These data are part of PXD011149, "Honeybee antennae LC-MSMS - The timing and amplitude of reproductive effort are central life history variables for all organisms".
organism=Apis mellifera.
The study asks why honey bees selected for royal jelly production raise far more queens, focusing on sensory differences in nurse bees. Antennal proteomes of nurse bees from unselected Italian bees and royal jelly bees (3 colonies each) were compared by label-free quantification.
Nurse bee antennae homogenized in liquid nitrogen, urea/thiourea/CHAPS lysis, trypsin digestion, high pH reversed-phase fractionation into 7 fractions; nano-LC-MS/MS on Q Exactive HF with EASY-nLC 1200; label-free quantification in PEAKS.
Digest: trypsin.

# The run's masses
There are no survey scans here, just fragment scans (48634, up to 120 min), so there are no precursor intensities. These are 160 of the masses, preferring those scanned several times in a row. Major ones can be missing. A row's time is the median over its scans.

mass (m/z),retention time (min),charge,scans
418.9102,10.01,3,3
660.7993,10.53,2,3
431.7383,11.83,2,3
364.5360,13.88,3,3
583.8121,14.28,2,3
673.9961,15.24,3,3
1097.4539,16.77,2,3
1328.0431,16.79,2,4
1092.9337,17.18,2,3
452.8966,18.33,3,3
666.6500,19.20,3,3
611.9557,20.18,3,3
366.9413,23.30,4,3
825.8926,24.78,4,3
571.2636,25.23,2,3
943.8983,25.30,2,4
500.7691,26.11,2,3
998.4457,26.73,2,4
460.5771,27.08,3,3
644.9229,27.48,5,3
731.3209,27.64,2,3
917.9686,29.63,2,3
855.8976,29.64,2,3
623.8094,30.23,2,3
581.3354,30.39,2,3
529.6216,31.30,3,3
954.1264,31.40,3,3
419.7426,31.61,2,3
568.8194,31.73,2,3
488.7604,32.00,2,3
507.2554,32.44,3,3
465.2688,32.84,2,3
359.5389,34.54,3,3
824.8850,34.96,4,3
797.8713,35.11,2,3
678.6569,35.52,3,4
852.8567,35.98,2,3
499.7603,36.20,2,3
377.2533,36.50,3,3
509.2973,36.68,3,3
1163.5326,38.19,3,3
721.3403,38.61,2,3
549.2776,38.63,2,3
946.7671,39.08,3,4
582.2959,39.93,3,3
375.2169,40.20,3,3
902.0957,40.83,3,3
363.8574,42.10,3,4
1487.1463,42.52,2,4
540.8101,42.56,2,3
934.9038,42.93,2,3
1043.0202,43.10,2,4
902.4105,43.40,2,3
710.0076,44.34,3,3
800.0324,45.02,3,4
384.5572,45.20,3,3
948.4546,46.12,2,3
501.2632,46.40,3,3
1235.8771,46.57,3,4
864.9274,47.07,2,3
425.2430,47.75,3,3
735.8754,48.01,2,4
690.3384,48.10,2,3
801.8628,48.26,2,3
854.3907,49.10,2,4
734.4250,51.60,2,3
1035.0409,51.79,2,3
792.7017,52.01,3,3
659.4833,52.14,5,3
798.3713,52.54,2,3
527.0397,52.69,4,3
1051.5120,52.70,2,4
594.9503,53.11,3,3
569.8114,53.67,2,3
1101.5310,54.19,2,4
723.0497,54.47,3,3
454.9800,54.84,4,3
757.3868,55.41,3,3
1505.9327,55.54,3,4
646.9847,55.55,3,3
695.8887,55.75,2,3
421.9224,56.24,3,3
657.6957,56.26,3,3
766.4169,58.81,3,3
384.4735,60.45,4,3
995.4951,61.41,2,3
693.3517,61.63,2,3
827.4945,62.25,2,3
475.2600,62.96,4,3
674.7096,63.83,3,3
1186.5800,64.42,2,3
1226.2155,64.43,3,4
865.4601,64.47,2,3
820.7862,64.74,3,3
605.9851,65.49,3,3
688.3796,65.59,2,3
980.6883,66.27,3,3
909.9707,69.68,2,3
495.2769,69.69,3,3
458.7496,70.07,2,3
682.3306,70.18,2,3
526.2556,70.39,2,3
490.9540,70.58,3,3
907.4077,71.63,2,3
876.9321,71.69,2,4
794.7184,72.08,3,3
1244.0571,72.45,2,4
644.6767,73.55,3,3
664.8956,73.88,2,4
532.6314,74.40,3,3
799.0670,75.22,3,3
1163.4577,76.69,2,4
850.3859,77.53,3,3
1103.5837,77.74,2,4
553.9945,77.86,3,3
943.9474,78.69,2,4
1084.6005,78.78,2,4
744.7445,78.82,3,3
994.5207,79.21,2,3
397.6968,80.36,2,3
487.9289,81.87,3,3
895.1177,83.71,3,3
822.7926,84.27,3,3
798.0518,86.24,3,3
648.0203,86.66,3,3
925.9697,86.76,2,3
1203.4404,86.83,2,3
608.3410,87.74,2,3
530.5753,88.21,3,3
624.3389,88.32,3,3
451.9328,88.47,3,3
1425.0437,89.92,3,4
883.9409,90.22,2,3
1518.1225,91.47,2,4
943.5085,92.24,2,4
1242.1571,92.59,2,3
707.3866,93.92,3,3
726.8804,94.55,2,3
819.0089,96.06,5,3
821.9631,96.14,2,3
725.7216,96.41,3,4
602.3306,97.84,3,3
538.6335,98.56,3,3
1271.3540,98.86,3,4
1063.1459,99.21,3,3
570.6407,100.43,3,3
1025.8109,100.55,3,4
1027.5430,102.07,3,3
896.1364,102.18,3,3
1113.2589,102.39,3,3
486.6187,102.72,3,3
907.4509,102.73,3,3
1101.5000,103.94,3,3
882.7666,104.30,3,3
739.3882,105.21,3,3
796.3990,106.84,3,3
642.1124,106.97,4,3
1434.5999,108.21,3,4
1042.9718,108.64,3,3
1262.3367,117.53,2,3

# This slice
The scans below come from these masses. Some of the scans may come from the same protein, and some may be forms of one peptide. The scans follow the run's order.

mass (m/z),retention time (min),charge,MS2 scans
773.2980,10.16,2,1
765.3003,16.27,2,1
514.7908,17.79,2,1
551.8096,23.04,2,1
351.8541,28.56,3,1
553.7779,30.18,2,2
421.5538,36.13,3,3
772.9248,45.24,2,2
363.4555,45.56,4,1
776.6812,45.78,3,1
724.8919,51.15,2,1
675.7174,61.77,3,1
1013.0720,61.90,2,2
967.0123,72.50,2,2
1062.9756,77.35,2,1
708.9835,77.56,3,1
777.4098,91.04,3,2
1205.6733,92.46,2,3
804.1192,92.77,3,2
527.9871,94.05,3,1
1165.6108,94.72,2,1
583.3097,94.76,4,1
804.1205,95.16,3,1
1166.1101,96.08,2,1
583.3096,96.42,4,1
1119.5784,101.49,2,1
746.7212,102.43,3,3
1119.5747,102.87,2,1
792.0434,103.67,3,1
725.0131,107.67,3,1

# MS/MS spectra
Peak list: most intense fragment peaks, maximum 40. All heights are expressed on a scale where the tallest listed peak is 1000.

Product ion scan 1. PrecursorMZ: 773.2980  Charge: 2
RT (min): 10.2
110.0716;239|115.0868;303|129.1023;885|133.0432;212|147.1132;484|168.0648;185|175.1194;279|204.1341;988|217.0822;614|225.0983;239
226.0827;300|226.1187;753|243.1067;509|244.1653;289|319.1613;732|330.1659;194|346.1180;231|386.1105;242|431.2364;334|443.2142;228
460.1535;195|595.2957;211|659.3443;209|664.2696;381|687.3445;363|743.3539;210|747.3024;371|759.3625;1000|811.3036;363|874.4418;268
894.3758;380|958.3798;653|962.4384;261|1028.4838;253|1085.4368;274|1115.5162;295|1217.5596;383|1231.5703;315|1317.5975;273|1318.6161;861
Suggested sequence: QNC[+57.0215]GQFM[+15.9949]NC[+57.0215]ADGK (confidence 99%)
Source protein: Protein obstructor-E (413679, A0A7M7R8F8)
Fragment assignments: 129.10 (y1-H2O+), 133.04 (immonium C(cam)), 147.11 (y1+), 204.13 (y2+), 225.10 (b2-H2O+), 226.08 (b2-NH3+), 243.11 (b2+), 319.16 (y3+), 346.12 (int(C[+57.0215]GQ)), 386.11 (b3-NH3+), 460.15 (b4+), 664.27 (y6+), 747.30 (y7-CH4SO+), 811.30 (y7+), 894.38 (y8-CH4SO+), 958.38 (y8+)

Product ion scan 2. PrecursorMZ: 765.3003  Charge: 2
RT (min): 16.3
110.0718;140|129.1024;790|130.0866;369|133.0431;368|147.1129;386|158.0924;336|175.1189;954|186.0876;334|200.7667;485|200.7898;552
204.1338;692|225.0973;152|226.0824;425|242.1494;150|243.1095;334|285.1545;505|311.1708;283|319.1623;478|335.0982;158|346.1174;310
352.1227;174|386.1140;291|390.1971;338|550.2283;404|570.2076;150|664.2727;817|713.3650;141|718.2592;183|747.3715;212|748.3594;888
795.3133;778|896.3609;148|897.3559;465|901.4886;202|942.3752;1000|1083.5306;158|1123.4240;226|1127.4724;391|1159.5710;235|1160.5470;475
Relative to scan 1, the neutral mass is about 16.00 Da lighter. The peaks in common include that scan's b2+, y1+, y2+, y3+ and y6+. Shifted by that mass: scan 1's y7+ to 795.31, y8+ to 942.38.
Suggested sequence: QNC[+57.0215]GQFMNC[+57.0215]ADGK (confidence 99%)
Source protein: Protein obstructor-E (413679, A0A7M7R8F8)
Fragment assignments: 129.10 (y1-H2O+), 130.09 (y1-NH3+), 133.04 (immonium C(cam)), 147.11 (y1+), 158.09 (int(GQ-CO)), 186.09 (int(GQ)), 204.13 (y2+), 225.10 (b2-H2O+), 226.08 (b2-NH3+), 243.11 (b2+), 319.16 (y3+), 346.12 (int(C[+57.0215]GQ)), 386.11 (b3-NH3+), 390.20 (y4+), 550.23 (y5+), 570.21 (b5-H2O+), 664.27 (y6+), 718.26 (b6-NH3+), 795.31 (y7+), 942.38 (y8+), 1127.47 (y10+)

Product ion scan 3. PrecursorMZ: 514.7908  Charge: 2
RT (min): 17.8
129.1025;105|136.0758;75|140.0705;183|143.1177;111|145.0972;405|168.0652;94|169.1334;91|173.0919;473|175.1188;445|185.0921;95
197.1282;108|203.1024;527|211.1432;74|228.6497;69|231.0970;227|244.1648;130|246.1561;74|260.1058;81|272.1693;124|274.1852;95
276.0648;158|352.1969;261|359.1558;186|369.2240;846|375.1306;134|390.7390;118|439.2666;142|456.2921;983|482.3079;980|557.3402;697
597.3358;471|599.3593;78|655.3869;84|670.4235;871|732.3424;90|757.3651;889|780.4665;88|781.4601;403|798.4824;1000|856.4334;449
Suggested sequence: TEQLTPLAR (confidence 99%)
Source protein: 3-ketoacyl-CoA thiolase, mitochondrial (408291, A0A7M7R2I6)
Fragment assignments: 175.12 (y1+), 203.10 (a2+), 211.14 (int(PL)), 228.65 (y4++), 231.10 (b2+), 246.16 (y2+), 359.16 (b3+), 390.74 (y7-H2O++), 439.27 (y4-NH3+), 456.29 (y4+), 557.34 (y5+), 670.42 (y6+), 780.47 (y7-H2O+), 781.46 (y7-NH3+), 798.48 (y7+)
Likely co-fragmented peptide: TAVC[+57.0215]DIPPR (2+, m/z 514.76): 173.09 (b2+), 272.17 (y2+), 369.22 (y3+), 482.31 (y4+), 597.34 (y5+), 757.37 (y6+), 856.43 (y7+)

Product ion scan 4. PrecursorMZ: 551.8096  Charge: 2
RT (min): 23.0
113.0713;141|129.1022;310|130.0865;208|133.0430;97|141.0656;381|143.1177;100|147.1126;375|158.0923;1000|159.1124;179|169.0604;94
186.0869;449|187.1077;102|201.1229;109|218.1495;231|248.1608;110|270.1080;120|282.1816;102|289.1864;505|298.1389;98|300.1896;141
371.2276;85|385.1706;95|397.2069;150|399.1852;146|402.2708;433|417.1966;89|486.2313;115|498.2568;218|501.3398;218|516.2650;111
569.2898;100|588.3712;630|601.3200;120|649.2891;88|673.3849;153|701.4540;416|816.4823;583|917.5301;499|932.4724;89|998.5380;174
Suggested sequence: NATDLSVIAAK (confidence 99%)
Source protein: 3-ketoacyl-CoA thiolase, mitochondrial (408291, A0A7M7R2I6)
Fragment assignments: 129.10 (y1-H2O+), 130.09 (y1-NH3+), 147.11 (y1+), 158.09 (a2+), 159.11 (int(SV-CO)), 169.06 (b2-NH3+), 186.09 (b2+), 187.11 (int(SV)), 201.12 (y2-NH3+), 218.15 (y2+), 270.11 (b3-NH3+), 282.18 (int(LSV-H2O)), 289.19 (y3+), 300.19 (int(LSV)), 371.23 (int(SVIA)), 402.27 (y4+), 417.20 (int(TDLS)), 501.34 (y5+), 588.37 (y6+), 701.45 (y7+), 816.48 (y8+), 917.53 (y9+)

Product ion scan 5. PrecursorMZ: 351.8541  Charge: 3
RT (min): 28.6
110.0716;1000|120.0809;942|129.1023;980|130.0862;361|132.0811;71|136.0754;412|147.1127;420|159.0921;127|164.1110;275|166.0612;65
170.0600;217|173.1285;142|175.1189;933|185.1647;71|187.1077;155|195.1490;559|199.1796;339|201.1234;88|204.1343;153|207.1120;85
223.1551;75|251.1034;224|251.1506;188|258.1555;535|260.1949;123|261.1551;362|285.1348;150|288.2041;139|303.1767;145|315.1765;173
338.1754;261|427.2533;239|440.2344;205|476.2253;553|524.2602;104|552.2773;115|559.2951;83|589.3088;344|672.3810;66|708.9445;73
Suggested sequence: RTPFGSFGGK (confidence 99%)
Source protein: 3-ketoacyl-CoA thiolase, mitochondrial (408291, A0A7M7R2I6)
Fragment assignments: 120.08 (immonium F), 129.10 (y1-H2O+), 130.09 (y1-NH3+), 147.11 (y1+), 187.11 (y2-NH3+), 204.13 (y2+), 258.16 (b2+), 261.16 (y3+), 552.28 (y6+), 559.30 (b5+)

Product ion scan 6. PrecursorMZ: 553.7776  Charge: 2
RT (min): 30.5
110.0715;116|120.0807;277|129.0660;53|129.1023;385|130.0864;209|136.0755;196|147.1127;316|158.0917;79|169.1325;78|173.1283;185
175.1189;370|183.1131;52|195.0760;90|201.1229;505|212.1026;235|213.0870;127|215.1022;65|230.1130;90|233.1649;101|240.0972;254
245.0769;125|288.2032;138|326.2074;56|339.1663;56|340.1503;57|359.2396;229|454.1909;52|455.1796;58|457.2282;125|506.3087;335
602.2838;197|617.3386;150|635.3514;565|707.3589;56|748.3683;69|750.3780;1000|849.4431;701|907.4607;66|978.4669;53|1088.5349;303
Suggested sequence: QEVDEFALR (confidence 99%)
Source protein: 3-ketoacyl-CoA thiolase, mitochondrial (408291, A0A7M7R2I6)
Fragment assignments: 120.08 (immonium F), 158.09 (y1-NH3+), 175.12 (y1+), 215.10 (int(VD)), 230.11 (a2+), 240.10 (b2-H2O+), 245.08 (int(DE)), 288.20 (y2+), 339.17 (b3-H2O+), 340.15 (b3-NH3+), 359.24 (y3+), 454.19 (b4-H2O+), 455.18 (b4-NH3+), 506.31 (y4+), 617.34 (y5-H2O+), 635.35 (y5+), 750.38 (y6+), 849.44 (y7+)

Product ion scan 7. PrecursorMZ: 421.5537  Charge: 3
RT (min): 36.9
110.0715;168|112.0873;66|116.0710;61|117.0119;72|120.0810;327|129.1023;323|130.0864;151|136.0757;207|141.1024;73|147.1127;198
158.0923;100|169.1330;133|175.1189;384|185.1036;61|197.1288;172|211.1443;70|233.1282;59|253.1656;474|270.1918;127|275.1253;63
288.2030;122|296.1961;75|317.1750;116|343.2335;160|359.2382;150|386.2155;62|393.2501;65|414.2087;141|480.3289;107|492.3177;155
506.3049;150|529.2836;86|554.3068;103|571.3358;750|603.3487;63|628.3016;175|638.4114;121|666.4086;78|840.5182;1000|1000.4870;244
Against scan 6, this peptide measures about 156.10 Da heavier. The peaks in common include that scan's y1+, y2+, y3+ and y4+.
Suggested sequence: RQEVDEFALR (confidence 99%)
Source protein: 3-ketoacyl-CoA thiolase, mitochondrial (408291, A0A7M7R2I6)
Fragment assignments: 112.09 (immonium R-NH3), 120.08 (immonium F), 158.09 (y1-NH3+), 175.12 (y1+), 270.19 (y2-H2O+), 288.20 (y2+), 359.24 (y3+), 386.22 (a3+), 414.21 (b3+), 506.30 (y4+), 628.30 (b5+)

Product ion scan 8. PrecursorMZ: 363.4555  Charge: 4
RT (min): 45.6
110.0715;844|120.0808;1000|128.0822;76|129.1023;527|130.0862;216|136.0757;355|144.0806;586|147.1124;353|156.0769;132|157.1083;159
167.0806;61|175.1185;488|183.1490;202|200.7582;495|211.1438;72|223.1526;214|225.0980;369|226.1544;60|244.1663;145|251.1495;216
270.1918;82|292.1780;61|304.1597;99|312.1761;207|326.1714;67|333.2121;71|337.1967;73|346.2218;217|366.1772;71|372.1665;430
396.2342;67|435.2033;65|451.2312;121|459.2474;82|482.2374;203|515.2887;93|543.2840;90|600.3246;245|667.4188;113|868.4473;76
Suggested sequence: RKEEPIDLHSVK (confidence 90%)
Source protein: Sorting and assembly machinery component 50 homolog (413450, A0A7M7R6Z8)
Fragment assignments: 110.07 (immonium H), 129.10 (y1-H2O+), 130.09 (y1-NH3+), 147.11 (y1+), 292.18 (y5++), 333.21 (y3+), 396.23 (b3-H2O+), 515.29 (a4+), 543.28 (b4+), 868.45 (b7+)

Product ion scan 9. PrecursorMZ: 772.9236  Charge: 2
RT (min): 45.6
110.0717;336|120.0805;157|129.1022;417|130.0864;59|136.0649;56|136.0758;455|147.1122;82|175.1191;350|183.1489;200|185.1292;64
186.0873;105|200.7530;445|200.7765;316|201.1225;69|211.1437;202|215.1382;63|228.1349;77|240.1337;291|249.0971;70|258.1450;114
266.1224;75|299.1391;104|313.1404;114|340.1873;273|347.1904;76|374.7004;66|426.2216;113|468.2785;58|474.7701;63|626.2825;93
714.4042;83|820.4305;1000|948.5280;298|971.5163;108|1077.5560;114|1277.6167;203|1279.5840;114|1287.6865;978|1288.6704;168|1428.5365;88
Suggested sequence: SGIPLEKPSFSLNR (confidence 90%)
Source protein: 3-ketoacyl-CoA thiolase, mitochondrial (408291, A0A7M7R2I6)
Fragment assignments: 120.08 (immonium F), 175.12 (y1+), 183.15 (int(IP-CO)), 201.12 (int(SL)), 211.14 (int(IP)), 228.13 (int(LN)), 240.13 (b3-H2O+), 258.15 (b3+), 340.19 (int(PLE)), 468.28 (b5+), 474.77 (y8++), 820.43 (y7+), 948.53 (y8+), 1077.56 (y9+), 1287.69 (y11+)

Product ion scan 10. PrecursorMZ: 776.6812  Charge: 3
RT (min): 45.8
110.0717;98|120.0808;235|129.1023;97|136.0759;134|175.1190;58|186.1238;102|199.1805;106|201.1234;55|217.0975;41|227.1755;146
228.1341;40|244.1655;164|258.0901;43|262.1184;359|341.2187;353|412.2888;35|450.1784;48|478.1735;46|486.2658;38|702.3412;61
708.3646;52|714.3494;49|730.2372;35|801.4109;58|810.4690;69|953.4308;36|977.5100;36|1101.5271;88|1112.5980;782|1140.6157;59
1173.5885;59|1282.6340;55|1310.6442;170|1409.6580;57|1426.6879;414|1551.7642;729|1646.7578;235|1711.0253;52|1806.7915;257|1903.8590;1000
Suggested sequence: FNYPC[+57.0215]GYPIDVNC[+57.0215]EGRPNR (confidence 90%)
Source protein: Protein obstructor-E (413679, A0A7M7R8F8)
Fragment assignments: 120.08 (immonium F), 136.08 (immonium Y), 175.12 (y1+), 258.09 (int(PC[+57.0215])), 262.12 (b2+), 478.17 (int(YPC[+57.0215]G)), 1101.53 (y9+), 1409.66 (y12-NH3+), 1426.69 (y12+), 1646.76 (y14+), 1806.79 (y15+), 1903.86 (y16+)
Likely co-fragmented peptide: LLNVPTIVSEQNPK (2+, m/z 776.44): 227.18 (b2+), 244.17 (y2+), 341.22 (b3+), 486.27 (y4+), 702.34 (y6+), 801.41 (y7+), 1112.60 (y10+)

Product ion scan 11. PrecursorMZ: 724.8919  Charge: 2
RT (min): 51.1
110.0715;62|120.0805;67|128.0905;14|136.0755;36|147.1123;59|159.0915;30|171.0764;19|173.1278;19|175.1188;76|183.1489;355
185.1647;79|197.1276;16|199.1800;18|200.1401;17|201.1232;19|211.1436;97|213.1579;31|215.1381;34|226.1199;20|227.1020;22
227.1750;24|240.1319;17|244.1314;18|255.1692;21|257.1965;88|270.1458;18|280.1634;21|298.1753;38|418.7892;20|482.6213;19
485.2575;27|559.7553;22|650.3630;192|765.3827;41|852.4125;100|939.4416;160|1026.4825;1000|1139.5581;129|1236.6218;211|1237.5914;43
Suggested sequence: VLPISSSDGGFLTR (confidence 99%)
Source protein: 3-ketoacyl-CoA thiolase, mitochondrial (408291, A0A7M7R2I6)
Fragment assignments: 120.08 (immonium F), 173.13 (int(IS-CO)), 175.12 (y1+), 183.15 (int(LP-CO)), 185.16 (a2+), 197.13 (int(LT-H2O)), 201.12 (int(IS)), 211.14 (int(LP)), 213.16 (b2+), 215.14 (int(LT)), 280.16 (int(PIS-H2O)), 298.18 (int(PIS)), 650.36 (y6+), 765.38 (y7+), 852.41 (y8+), 939.44 (y9+), 1026.48 (y10+), 1139.56 (y11+), 1236.62 (y12+)

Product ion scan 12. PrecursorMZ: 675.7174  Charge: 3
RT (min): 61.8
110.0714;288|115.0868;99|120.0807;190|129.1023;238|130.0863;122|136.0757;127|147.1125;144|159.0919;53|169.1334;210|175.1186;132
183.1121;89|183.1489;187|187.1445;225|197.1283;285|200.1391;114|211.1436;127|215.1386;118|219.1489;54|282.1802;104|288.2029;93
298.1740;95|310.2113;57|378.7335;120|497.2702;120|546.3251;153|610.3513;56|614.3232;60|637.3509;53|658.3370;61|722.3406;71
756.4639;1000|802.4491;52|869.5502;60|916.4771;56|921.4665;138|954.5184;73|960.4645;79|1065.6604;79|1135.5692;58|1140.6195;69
Suggested sequence: FVQGTVAEGAPVIPISAQLK (confidence 90%)
Source protein: protein-synthesizing GTPase (685996, A0A7M7GN54)
Fragment assignments: 120.08 (immonium F), 129.10 (y1-H2O+), 130.09 (y1-NH3+), 147.11 (y1+), 219.15 (a2+), 298.17 (int(PIS)), 310.21 (int(PVI)), 378.73 (y7++), 497.27 (int(PISAQ)), 546.33 (y5+), 610.35 (int(PISAQL)), 614.32 (b6-H2O+), 756.46 (y7+), 869.55 (y8+), 960.46 (b10+), 1065.66 (y10+)

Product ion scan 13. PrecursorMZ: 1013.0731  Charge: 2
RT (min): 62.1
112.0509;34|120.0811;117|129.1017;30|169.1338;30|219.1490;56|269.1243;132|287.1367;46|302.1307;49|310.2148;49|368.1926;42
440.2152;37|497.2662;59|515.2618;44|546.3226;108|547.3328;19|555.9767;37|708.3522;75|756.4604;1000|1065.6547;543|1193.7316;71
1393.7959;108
The same neutral mass as scan 12, at another charge and at about the same time. The peaks in common include that scan's y5+, y7+ and y10+.
Suggested sequence: FVQGTVAEGAPVIPISAQLK (confidence 90%)
Source protein: protein-synthesizing GTPase (685996, A0A7M7GN54)
Fragment assignments: 120.08 (immonium F), 129.10 (y1-H2O+), 219.15 (a2+), 497.27 (int(PISAQ)), 515.26 (b5-H2O+), 546.32 (y5+), 756.46 (y7+), 1065.65 (y10+), 1193.73 (y12+), 1393.80 (y14+)

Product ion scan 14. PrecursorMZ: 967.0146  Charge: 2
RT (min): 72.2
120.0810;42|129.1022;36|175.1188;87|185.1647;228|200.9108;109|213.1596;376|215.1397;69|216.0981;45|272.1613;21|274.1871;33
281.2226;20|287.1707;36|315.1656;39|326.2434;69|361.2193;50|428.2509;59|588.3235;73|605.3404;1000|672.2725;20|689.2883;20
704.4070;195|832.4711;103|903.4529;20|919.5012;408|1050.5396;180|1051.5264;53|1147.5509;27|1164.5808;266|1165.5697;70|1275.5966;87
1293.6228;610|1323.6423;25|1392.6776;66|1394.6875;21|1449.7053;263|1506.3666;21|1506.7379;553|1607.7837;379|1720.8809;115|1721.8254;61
Suggested sequence: IVLTGGVENMSQVPFSVR (confidence 99%)
Source protein: 3-ketoacyl-CoA thiolase, mitochondrial (408291, A0A7M7R2I6)
Fragment assignments: 120.08 (immonium F), 175.12 (y1+), 185.16 (a2+), 213.16 (b2+), 215.14 (int(LT)), 216.10 (int(SQ)), 272.16 (int(LTG)), 274.19 (y2+), 315.17 (int(SQV)), 326.24 (b3+), 361.22 (y3+), 605.34 (y5+), 704.41 (y6+), 832.47 (y7+), 919.50 (y8+), 1050.54 (y9+), 1147.55 (y10-NH3+), 1164.58 (y10+), 1293.62 (y11+), 1449.71 (y13+), 1506.74 (y14+), 1607.78 (y15+), 1720.88 (y16+)

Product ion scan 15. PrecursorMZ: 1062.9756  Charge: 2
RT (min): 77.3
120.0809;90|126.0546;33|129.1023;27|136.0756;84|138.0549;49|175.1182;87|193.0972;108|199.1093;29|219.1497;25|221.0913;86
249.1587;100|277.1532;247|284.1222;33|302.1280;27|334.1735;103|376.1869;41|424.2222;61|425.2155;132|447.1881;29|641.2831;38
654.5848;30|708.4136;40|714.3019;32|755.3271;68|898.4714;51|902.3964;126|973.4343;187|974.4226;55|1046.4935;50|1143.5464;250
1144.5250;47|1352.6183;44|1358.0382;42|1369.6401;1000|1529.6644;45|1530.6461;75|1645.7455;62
Suggested sequence: GYIFDC[+57.0215]PEGLAFNSESYR (confidence 99%)
Source protein: Protein obstructor-E (413679, A0A7M7R8F8)
Fragment assignments: 120.08 (immonium F), 136.08 (immonium Y), 175.12 (y1+), 193.10 (a2+), 221.09 (b2+), 249.16 (int(YI-CO)), 277.15 (int(YI)), 284.12 (int(PEG)), 334.17 (b3+), 376.19 (int(IFD)), 424.22 (int(YIF)), 425.22 (y3+), 641.28 (y5+), 755.33 (y6+), 902.40 (y7+), 973.43 (y8+), 1143.55 (y10+), 1369.64 (y12+), 1529.66 (y13+)

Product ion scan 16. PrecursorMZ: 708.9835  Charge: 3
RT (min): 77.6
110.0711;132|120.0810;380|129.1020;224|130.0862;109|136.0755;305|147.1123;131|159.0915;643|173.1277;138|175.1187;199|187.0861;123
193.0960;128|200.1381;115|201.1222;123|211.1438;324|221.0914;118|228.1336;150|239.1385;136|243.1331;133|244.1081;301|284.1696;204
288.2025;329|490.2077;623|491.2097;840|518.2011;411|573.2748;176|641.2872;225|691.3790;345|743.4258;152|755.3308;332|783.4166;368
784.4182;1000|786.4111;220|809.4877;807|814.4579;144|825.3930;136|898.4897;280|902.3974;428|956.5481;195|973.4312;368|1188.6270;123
Same neutral mass as scan 15, in a different charge state and at about the same time. The peaks in common include scan 15's b2+, y1+, y5+, y6+, y7+ and y8+.
Suggested sequence: GYIFDC[+57.0215]PEGLAFNSESYR (confidence 90%)
Source protein: Protein obstructor-E (413679, A0A7M7R8F8)
Fragment assignments: 120.08 (immonium F), 136.08 (immonium Y), 175.12 (y1+), 193.10 (a2+), 221.09 (b2+), 641.29 (y5+), 755.33 (y6+), 902.40 (y7+), 973.43 (y8+)

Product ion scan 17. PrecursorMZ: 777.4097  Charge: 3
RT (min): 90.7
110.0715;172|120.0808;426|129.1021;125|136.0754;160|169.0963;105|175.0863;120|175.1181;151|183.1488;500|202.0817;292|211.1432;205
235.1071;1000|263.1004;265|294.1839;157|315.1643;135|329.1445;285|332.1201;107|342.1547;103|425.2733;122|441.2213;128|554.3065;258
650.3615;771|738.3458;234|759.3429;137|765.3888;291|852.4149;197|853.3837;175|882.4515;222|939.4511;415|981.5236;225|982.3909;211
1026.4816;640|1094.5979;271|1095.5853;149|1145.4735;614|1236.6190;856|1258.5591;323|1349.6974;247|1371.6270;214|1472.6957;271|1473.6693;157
Against scan 11, this peptide measures about 881.44 Da heavier. The peaks in common include scan 11's y1+, y6+, y7+, y8+, y9+, y10+ and y12+. Moved by the same mass: that scan's b2+ to 1094.60 (b10+ here).
Suggested sequence: VDNVIFGHVLPISSSDGGFLTR (confidence 90%)
Source protein: 3-ketoacyl-CoA thiolase, mitochondrial (408291, A0A7M7R2I6)
Fragment assignments: 110.07 (immonium H), 120.08 (immonium F), 175.12 (y1+), 183.15 (int(LP-CO)), 211.14 (int(LP)), 329.14 (b3+), 342.15 (int(FGH)), 441.22 (int(FGHV)), 650.36 (y6+), 765.39 (y7+), 852.41 (y8+), 882.45 (b8+), 939.45 (y9+), 981.52 (b9+), 1026.48 (y10+), 1094.60 (b10+), 1236.62 (y12+), 1349.70 (y13+)
Likely co-fragmented peptide: DFSNIAPITLLYEDTC[+57.0215]SKDK (3+, m/z 777.38): 263.10 (b2+), 738.35 (y6+), 1145.47 (y9+), 1258.56 (y10+), 1472.70 (y12+)

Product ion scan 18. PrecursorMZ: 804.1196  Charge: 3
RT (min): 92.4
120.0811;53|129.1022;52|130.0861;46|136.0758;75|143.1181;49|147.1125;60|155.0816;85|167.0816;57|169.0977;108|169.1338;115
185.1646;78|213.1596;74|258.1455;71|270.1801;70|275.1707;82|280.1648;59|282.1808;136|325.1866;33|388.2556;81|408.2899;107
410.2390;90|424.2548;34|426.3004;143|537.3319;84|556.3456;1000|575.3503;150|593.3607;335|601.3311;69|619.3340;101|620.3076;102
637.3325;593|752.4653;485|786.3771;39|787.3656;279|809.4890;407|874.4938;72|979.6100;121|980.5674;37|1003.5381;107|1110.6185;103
Suggested sequence: LVGYSVVGVEPSIMGIGPVPAIQK (confidence 99%)
Source protein: 3-ketoacyl-CoA thiolase, mitochondrial (408291, A0A7M7R2I6)
Fragment assignments: 129.10 (y1-H2O+), 130.09 (y1-NH3+), 136.08 (immonium Y), 147.11 (y1+), 155.08 (int(GP)), 169.10 (int(PA)), 185.16 (a2+), 213.16 (b2+), 258.15 (y2-NH3+), 270.18 (b3+), 275.17 (y2+), 282.18 (int(PAI)), 325.19 (int(GIGP)), 388.26 (y3+), 410.24 (int(PAIQ)), 556.35 (y5+), 601.33 (b6-H2O+), 619.33 (b6+), 752.47 (y7+), 809.49 (y8+), 874.49 (b9+), 1003.54 (b10+), 1110.62 (y11+)

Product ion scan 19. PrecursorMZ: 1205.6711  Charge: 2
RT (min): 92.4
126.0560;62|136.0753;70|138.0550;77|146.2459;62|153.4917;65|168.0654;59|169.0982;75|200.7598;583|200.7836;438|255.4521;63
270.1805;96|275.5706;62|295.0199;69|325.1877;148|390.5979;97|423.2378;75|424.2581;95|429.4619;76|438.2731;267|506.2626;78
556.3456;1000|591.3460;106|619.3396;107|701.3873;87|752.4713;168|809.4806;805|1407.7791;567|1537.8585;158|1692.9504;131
The same neutral mass as scan 18, at another charge and at about the same time. Shared peaks include scan 18's b3+, b6+, y5+, y7+ and y8+.
Suggested sequence: LVGYSVVGVEPSIMGIGPVPAIQK (confidence 90%)
Source protein: 3-ketoacyl-CoA thiolase, mitochondrial (408291, A0A7M7R2I6)
Fragment assignments: 136.08 (immonium Y), 169.10 (int(PA)), 270.18 (b3+), 325.19 (int(GIGP)), 556.35 (y5+), 591.35 (a6+), 619.34 (b6+), 752.47 (y7+), 809.48 (y8+), 1407.78 (y14+), 1692.95 (y17+)

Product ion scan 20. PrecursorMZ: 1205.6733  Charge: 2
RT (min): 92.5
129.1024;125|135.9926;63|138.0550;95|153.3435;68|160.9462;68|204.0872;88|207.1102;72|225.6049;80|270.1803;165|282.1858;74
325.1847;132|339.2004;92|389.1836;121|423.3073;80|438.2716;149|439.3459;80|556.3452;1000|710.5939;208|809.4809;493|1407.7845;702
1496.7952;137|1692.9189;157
Same precursor as scan 19 and at about the same time. The peaks in common include scan 19's b3+, y5+, y8+, y14+ and y17+.
Suggested sequence: LVGYSVVGVEPSIMGIGPVPAIQK (confidence 60%) or other (confidence 40%)
Source protein: 3-ketoacyl-CoA thiolase, mitochondrial (408291, A0A7M7R2I6), if the peptide is right
Fragment assignments: 129.10 (y1-H2O+), 270.18 (b3+), 325.18 (int(GIGP)), 389.18 (int(SIMG)), 556.35 (y5+), 809.48 (y8+), 1407.78 (y14+), 1692.92 (y17+)

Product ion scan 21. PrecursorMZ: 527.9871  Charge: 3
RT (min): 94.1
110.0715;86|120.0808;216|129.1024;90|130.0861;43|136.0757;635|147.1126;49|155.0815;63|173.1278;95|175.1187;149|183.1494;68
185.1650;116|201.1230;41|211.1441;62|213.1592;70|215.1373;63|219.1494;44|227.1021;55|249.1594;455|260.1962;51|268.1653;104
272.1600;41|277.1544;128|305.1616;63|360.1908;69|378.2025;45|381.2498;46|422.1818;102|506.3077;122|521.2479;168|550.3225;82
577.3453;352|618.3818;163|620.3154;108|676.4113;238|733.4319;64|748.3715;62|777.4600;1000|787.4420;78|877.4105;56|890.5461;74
Suggested sequence: IPEPILSTITSAVLK (confidence 90%)
Source protein: mitogen-activated protein kinase kinase (LOC409925, A0A7M7R7L6)
Fragment assignments: 129.10 (y1-H2O+), 130.09 (y1-NH3+), 147.11 (y1+), 183.15 (a2+), 211.14 (b2+), 260.20 (y2+), 550.32 (b5+), 618.38 (y6+)
Likely co-fragmented peptide: YLTVAAIFR (2+, m/z 527.31): 175.12 (y1+), 277.15 (b2+), 378.20 (b3+), 506.31 (y4+), 577.35 (y5+), 676.41 (y6+), 777.46 (y7+), 890.55 (y8+)

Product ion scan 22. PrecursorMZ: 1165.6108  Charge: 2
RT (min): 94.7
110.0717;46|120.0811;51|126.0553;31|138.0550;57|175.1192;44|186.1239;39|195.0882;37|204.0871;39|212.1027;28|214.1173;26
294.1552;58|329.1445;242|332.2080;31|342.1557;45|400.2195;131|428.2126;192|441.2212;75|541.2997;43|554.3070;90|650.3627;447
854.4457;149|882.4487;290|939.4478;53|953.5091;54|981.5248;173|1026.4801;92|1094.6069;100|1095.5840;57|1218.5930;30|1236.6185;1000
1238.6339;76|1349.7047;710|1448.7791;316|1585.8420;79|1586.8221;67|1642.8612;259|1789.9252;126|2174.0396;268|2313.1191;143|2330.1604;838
Same neutral mass as scan 17, at another charge, but 4 min later. Shared peaks include scan 17's b9+, b10+, y1+, y6+, y9+, y10+, y12+ and y13+.
Suggested sequence: VDNVIFGHVLPISSSDGGFLTR (confidence 99%)
Source protein: 3-ketoacyl-CoA thiolase, mitochondrial (408291, A0A7M7R2I6)
Fragment assignments: 110.07 (immonium H), 120.08 (immonium F), 175.12 (y1+), 186.12 (int(NV-CO)), 195.09 (int(GH)), 214.12 (int(NV)), 294.16 (int(GHV)), 329.14 (b3+), 342.16 (int(FGH)), 400.22 (a4+), 428.21 (b4+), 541.30 (b5+), 650.36 (y6+), 882.45 (b8+), 939.45 (y9+), 981.52 (b9+), 1026.48 (y10+), 1094.61 (b10+), 1218.59 (y12-H2O+), 1236.62 (y12+), 1349.70 (y13+), 1448.78 (y14+), 1585.84 (y15+), 1642.86 (y16+), 1789.93 (y17+)

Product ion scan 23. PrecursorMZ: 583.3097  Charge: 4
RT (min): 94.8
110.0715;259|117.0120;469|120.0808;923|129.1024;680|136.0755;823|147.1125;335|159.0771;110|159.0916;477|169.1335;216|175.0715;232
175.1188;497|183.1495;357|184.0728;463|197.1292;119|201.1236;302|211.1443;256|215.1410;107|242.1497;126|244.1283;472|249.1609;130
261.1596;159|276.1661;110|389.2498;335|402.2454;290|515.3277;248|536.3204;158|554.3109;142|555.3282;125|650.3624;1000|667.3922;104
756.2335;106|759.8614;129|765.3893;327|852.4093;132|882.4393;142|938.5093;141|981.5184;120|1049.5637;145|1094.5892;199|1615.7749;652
The same neutral mass as scan 17, in a different charge state, but 4 min later. Recurring here: scan 17's b8+, b9+, b10+, y1+, y6+, y7+ and y8+.
Suggested sequence: VDNVIFGHVLPISSSDGGFLTR (confidence 90%)
Source protein: 3-ketoacyl-CoA thiolase, mitochondrial (408291, A0A7M7R2I6)
Fragment assignments: 110.07 (immonium H), 120.08 (immonium F), 175.12 (y1+), 276.17 (y2+), 389.25 (y3+), 536.32 (y4+), 650.36 (y6+), 765.39 (y7+), 852.41 (y8+), 882.44 (b8+), 981.52 (b9+), 1049.56 (y20-H2O++), 1094.59 (b10+)

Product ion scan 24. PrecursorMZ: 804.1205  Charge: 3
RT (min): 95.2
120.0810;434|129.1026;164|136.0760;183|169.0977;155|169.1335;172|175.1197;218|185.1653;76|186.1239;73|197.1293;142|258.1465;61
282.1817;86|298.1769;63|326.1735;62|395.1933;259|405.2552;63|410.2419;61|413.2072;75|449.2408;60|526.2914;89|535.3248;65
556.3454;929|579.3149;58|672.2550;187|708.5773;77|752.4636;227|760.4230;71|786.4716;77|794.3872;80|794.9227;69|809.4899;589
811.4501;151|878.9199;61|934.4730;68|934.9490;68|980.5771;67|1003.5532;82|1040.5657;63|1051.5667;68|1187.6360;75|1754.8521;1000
Same precursor as scan 18, but 3 min later. Shared peaks include scan 18's b10+, y5+, y7+ and y8+.
Suggested sequence: LVGYSVVGVEPSIMGIGPVPAIQK (confidence 60%) or other (confidence 40%)
Source protein: 3-ketoacyl-CoA thiolase, mitochondrial (408291, A0A7M7R2I6), if the peptide is right
Fragment assignments: 129.10 (y1-H2O+), 136.08 (immonium Y), 185.17 (a2+), 258.15 (y2-NH3+), 282.18 (int(PAI)), 298.18 (int(PSI)), 326.17 (int(VEP)), 405.26 (y8++), 410.24 (int(PAIQ)), 413.21 (int(VEPS)), 449.24 (int(YSVV)), 556.35 (y5+), 752.46 (y7+), 760.42 (y15-NH3++), 809.49 (y8+), 1003.55 (b10+), 1187.64 (b12+)

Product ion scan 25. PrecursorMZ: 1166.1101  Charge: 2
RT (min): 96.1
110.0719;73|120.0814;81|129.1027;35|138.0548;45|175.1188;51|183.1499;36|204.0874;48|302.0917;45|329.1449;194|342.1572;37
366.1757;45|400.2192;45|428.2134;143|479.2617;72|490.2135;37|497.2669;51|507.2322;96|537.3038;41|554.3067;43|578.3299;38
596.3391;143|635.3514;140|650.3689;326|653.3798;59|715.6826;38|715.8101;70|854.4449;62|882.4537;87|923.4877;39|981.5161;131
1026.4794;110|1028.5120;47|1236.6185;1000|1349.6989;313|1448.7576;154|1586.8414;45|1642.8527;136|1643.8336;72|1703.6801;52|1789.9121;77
Suggested sequence: VDNVIFGHVLPISSSDGGFLTR as its M+1 isotope (confidence 99%)
Source protein: 3-ketoacyl-CoA thiolase, mitochondrial (408291, A0A7M7R2I6)
Fragment assignments: 110.07 (immonium H), 120.08 (immonium F), 175.12 (y1+), 329.14 (b3+), 342.16 (int(FGH)), 400.22 (a4+), 428.21 (b4+), 596.34 (b11++), 650.37 (y6+), 854.44 (a8+), 882.45 (b8+), 981.52 (b9+), 1026.48 (y10+), 1236.62 (y12+), 1349.70 (y13+), 1448.76 (y14+), 1642.85 (y16+), 1789.91 (y17+)

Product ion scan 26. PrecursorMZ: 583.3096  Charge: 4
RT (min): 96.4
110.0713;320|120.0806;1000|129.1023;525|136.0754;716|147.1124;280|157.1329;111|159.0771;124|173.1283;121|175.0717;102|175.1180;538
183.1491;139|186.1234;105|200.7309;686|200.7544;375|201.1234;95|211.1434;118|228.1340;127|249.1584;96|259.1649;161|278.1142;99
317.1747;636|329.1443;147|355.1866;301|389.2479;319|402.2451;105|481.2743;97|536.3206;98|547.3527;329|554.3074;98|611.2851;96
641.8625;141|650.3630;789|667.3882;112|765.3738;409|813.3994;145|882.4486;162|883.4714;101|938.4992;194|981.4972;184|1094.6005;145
The same precursor as scan 23, but 2 min later. Recurring here: that scan's b8+, b9+, b10+, y1+, y3+, y4+, y6+ and y7+.
Suggested sequence: VDNVIFGHVLPISSSDGGFLTR (confidence 90%)
Source protein: 3-ketoacyl-CoA thiolase, mitochondrial (408291, A0A7M7R2I6)
Fragment assignments: 110.07 (immonium H), 120.08 (immonium F), 173.13 (int(IS-CO)), 175.07 (int(SS)), 175.12 (y1+), 183.15 (int(LP-CO)), 186.12 (y3-H2O++), 201.12 (int(IS)), 211.14 (int(LP)), 317.17 (y6-NH3++), 329.14 (b3+), 389.25 (y3+), 536.32 (y4+), 650.36 (y6+), 765.37 (y7+), 882.45 (b8+), 981.50 (b9+), 1094.60 (b10+)

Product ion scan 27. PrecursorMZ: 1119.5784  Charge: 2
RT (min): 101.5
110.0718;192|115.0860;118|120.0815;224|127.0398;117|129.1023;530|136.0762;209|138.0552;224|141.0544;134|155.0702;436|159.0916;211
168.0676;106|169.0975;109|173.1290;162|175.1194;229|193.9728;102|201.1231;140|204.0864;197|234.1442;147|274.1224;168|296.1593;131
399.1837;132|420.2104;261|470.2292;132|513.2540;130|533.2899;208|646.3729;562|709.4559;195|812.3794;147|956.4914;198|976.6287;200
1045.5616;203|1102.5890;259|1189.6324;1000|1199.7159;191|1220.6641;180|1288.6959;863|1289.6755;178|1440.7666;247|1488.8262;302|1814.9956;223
Suggested sequence: LC[+57.0215]GSGFQSIVSGAQSILLGESK (confidence 90%)
Source protein: 3-ketoacyl-CoA thiolase, mitochondrial (408291, A0A7M7R2I6)
Fragment assignments: 120.08 (immonium F), 129.10 (y1-H2O+), 173.13 (int(SI-CO)), 201.12 (int(SI)), 234.14 (y2+), 274.12 (b2+), 420.21 (y4+), 533.29 (y5+), 646.37 (y6+), 1102.59 (y11+), 1189.63 (y12+), 1288.70 (y13+), 1488.83 (y15+)

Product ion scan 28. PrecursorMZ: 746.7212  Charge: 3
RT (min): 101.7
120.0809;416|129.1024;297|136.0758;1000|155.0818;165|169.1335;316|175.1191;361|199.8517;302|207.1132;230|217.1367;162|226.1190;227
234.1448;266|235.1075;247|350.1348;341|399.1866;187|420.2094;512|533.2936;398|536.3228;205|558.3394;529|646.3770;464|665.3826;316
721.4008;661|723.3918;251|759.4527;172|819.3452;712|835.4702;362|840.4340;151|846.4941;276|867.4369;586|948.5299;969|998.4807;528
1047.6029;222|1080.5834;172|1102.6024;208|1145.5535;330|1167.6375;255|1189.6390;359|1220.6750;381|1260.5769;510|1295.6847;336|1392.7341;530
Same neutral mass as scan 27, at another charge and at about the same time. Shared peaks include that scan's y2+, y4+, y5+, y6+, y11+ and y12+.
Suggested sequence: LC[+57.0215]GSGFQSIVSGAQSILLGESK (confidence 90%)
Source protein: 3-ketoacyl-CoA thiolase, mitochondrial (408291, A0A7M7R2I6)
Fragment assignments: 120.08 (immonium F), 129.10 (y1-H2O+), 234.14 (y2+), 420.21 (y4+), 533.29 (y5+), 646.38 (y6+), 819.35 (b8-H2O+), 846.49 (y8+), 1102.60 (y11+), 1189.64 (y12+)

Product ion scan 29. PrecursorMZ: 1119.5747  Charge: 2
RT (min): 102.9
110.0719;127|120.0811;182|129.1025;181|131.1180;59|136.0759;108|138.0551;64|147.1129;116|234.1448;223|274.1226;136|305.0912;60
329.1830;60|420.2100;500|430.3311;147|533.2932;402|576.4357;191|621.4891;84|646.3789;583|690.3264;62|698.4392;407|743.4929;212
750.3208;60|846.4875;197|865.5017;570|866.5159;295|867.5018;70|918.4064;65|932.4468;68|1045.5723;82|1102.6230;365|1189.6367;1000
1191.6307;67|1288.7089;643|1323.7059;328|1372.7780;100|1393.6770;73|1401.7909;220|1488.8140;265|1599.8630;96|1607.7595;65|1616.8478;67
Same neutral mass as scan 28, at another charge. The peaks in common include that scan's y2+, y4+, y5+, y6+, y8+, y11+ and y12+.
Suggested sequence: LC[+57.0215]GSGFQSIVSGAQSILLGESK (confidence 99%)
Source protein: 3-ketoacyl-CoA thiolase, mitochondrial (408291, A0A7M7R2I6)
Fragment assignments: 120.08 (immonium F), 129.10 (y1-H2O+), 147.11 (y1+), 234.14 (y2+), 274.12 (b2+), 305.09 (int(C[+57.0215]GS)), 329.18 (int(QSI)), 420.21 (y4+), 533.29 (y5+), 646.38 (y6+), 750.32 (b7+), 846.49 (y8+), 932.45 (b9-H2O+), 1045.57 (y10+), 1102.62 (y11+), 1189.64 (y12+), 1288.71 (y13+), 1401.79 (y14+), 1488.81 (y15+), 1599.86 (y16-NH3+)

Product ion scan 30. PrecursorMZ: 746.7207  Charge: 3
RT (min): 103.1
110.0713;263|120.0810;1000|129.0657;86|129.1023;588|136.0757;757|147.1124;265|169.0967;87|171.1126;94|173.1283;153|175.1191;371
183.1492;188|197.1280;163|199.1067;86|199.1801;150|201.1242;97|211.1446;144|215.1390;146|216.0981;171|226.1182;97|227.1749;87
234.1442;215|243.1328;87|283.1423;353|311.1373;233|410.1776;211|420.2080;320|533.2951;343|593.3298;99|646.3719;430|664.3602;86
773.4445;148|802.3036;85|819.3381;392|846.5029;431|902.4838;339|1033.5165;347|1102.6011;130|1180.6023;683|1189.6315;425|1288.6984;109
Same precursor as scan 28. Recurring here: that scan's y2+, y4+, y5+, y6+, y8+, y11+ and y12+.
Suggested sequence: LC[+57.0215]GSGFQSIVSGAQSILLGESK (confidence 90%)
Source protein: 3-ketoacyl-CoA thiolase, mitochondrial (408291, A0A7M7R2I6)
Fragment assignments: 120.08 (immonium F), 129.07 (int(GA)), 129.10 (y1-H2O+), 147.11 (y1+), 171.11 (int(LG)), 173.13 (int(SI-CO)), 199.18 (int(IL-CO)), 201.12 (int(SI)), 216.10 (int(QS)), 227.17 (int(IL)), 234.14 (y2+), 420.21 (y4+), 533.30 (y5+), 646.37 (y6+), 819.34 (b8-H2O+), 846.50 (y8+), 902.48 (y18-NH3++), 1102.60 (y11+), 1189.63 (y12+), 1288.70 (y13+)

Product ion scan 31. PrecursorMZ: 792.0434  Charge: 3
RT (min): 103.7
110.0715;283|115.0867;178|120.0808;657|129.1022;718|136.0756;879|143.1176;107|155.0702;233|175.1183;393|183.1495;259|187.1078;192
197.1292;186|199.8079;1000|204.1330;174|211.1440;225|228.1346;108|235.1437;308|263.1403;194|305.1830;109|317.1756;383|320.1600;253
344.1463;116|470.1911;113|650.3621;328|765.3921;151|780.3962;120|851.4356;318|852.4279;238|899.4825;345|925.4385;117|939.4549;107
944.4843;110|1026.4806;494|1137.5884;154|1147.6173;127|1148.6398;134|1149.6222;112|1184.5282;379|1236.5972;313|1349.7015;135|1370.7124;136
Suggested sequence: IC[+57.0215]DFGVSGQLIDSMANSFVGTR (confidence 60%) or other (confidence 40%)
Source protein: mitogen-activated protein kinase kinase (LOC409925, A0A7M7R7L6), if the peptide is right
Fragment assignments: 120.08 (immonium F), 175.12 (y1+), 780.40 (y7+), 851.44 (y8+), 1184.53 (y11+)

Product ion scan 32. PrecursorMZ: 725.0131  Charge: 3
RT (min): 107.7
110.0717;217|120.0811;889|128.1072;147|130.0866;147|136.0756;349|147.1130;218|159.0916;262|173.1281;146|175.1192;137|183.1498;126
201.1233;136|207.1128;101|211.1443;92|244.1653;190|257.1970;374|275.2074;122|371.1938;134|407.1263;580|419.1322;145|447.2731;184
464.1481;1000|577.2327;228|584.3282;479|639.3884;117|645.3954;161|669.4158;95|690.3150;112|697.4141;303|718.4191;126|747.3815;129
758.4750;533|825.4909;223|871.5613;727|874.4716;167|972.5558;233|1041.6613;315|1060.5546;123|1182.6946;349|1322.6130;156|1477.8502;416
Suggested sequence: VTSFDTAEDFWSLYNHIK (confidence 60%) or other (confidence 40%)
Source protein: eIF-4F 25 kDa subunit (551901, A0A7M7LTK0), if the peptide is right
Fragment assignments: 110.07 (immonium H), 120.08 (immonium F), 130.09 (y1-NH3+), 136.08 (immonium Y), 147.11 (y1+), 159.09 (immonium W), 173.13 (a2+), 201.12 (b2+), 874.47 (y7+), 1060.55 (y8+)

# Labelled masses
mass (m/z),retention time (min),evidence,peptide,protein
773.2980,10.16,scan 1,QNC[+57.0215]GQFM[+15.9949]NC[+57.0215]ADGK,Protein obstructor-E (A0A7M7R8F8)
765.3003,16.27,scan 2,QNC[+57.0215]GQFMNC[+57.0215]ADGK,Protein obstructor-E (A0A7M7R8F8)
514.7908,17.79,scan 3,TEQLTPLAR,"3-ketoacyl-CoA thiolase, mitochondrial (A0A7M7R2I6)"
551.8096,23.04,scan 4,NATDLSVIAAK,"3-ketoacyl-CoA thiolase, mitochondrial (A0A7M7R2I6)"
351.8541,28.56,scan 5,RTPFGSFGGK,"3-ketoacyl-CoA thiolase, mitochondrial (A0A7M7R2I6)"
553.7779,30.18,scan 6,QEVDEFALR,"3-ketoacyl-CoA thiolase, mitochondrial (A0A7M7R2I6)"
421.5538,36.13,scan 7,RQEVDEFALR,"3-ketoacyl-CoA thiolase, mitochondrial (A0A7M7R2I6)"
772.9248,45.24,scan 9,SGIPLEKPSFSLNR,"3-ketoacyl-CoA thiolase, mitochondrial (A0A7M7R2I6)"
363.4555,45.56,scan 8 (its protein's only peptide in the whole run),RKEEPIDLHSVK,Sorting and assembly machinery component 50 homolog (A0A7M7R6Z8) (rests on one peptide)
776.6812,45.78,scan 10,FNYPC[+57.0215]GYPIDVNC[+57.0215]EGRPNR,Protein obstructor-E (A0A7M7R8F8)
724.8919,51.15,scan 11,VLPISSSDGGFLTR,"3-ketoacyl-CoA thiolase, mitochondrial (A0A7M7R2I6)"
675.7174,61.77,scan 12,FVQGTVAEGAPVIPISAQLK,protein-synthesizing GTPase (A0A7M7GN54)
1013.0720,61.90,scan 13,FVQGTVAEGAPVIPISAQLK,protein-synthesizing GTPase (A0A7M7GN54)
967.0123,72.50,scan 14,IVLTGGVENMSQVPFSVR,"3-ketoacyl-CoA thiolase, mitochondrial (A0A7M7R2I6)"
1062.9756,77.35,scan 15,GYIFDC[+57.0215]PEGLAFNSESYR,Protein obstructor-E (A0A7M7R8F8)
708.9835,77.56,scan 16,GYIFDC[+57.0215]PEGLAFNSESYR,Protein obstructor-E (A0A7M7R8F8)
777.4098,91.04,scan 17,VDNVIFGHVLPISSSDGGFLTR,"3-ketoacyl-CoA thiolase, mitochondrial (A0A7M7R2I6)"
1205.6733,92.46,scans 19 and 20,LVGYSVVGVEPSIMGIGPVPAIQK,"3-ketoacyl-CoA thiolase, mitochondrial (A0A7M7R2I6)"
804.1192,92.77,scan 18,LVGYSVVGVEPSIMGIGPVPAIQK,"3-ketoacyl-CoA thiolase, mitochondrial (A0A7M7R2I6)"
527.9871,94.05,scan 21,IPEPILSTITSAVLK,mitogen-activated protein kinase kinase (A0A7M7R7L6)
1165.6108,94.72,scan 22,VDNVIFGHVLPISSSDGGFLTR,"3-ketoacyl-CoA thiolase, mitochondrial (A0A7M7R2I6)"
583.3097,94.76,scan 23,VDNVIFGHVLPISSSDGGFLTR,"3-ketoacyl-CoA thiolase, mitochondrial (A0A7M7R2I6)"
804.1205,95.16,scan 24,LVGYSVVGVEPSIMGIGPVPAIQK (uncertain),"3-ketoacyl-CoA thiolase, mitochondrial (A0A7M7R2I6), if the peptide is right"
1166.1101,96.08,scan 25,VDNVIFGHVLPISSSDGGFLTR as its M+1 isotope,"3-ketoacyl-CoA thiolase, mitochondrial (A0A7M7R2I6)"
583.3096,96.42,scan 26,VDNVIFGHVLPISSSDGGFLTR,"3-ketoacyl-CoA thiolase, mitochondrial (A0A7M7R2I6)"
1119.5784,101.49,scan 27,LC[+57.0215]GSGFQSIVSGAQSILLGESK,"3-ketoacyl-CoA thiolase, mitochondrial (A0A7M7R2I6)"
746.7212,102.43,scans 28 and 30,LC[+57.0215]GSGFQSIVSGAQSILLGESK,"3-ketoacyl-CoA thiolase, mitochondrial (A0A7M7R2I6)"
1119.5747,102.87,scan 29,LC[+57.0215]GSGFQSIVSGAQSILLGESK,"3-ketoacyl-CoA thiolase, mitochondrial (A0A7M7R2I6)"
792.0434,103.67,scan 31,IC[+57.0215]DFGVSGQLIDSMANSFVGTR (uncertain),"mitogen-activated protein kinase kinase (A0A7M7R7L6), if the peptide is right"
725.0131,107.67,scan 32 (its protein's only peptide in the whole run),VTSFDTAEDFWSLYNHIK (uncertain),"eIF-4F 25 kDa subunit (A0A7M7LTK0), if the peptide is right (rests on one peptide)"

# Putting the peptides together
- Scans 1, 2, 10, 15 and 16: 3 peptides of Protein obstructor-E (413679, A0A7M7R8F8). These scans cover residues 98-116 and 138-168 of its 259 residues.
- Scans 3, 4, 5, 6, 7, 9, 11, 14, 17, 18, 19, 22, 23, 25, 26, 27, 28, 29 and 30: 11 peptides of 3-ketoacyl-CoA thiolase, mitochondrial (408291, A0A7M7R2I6). These scans cover residues 15-24, 29-39, 52-73, 79-132, 178-187 and 272-304 of its 399 residues. Scans 20 and 24 may belong here too.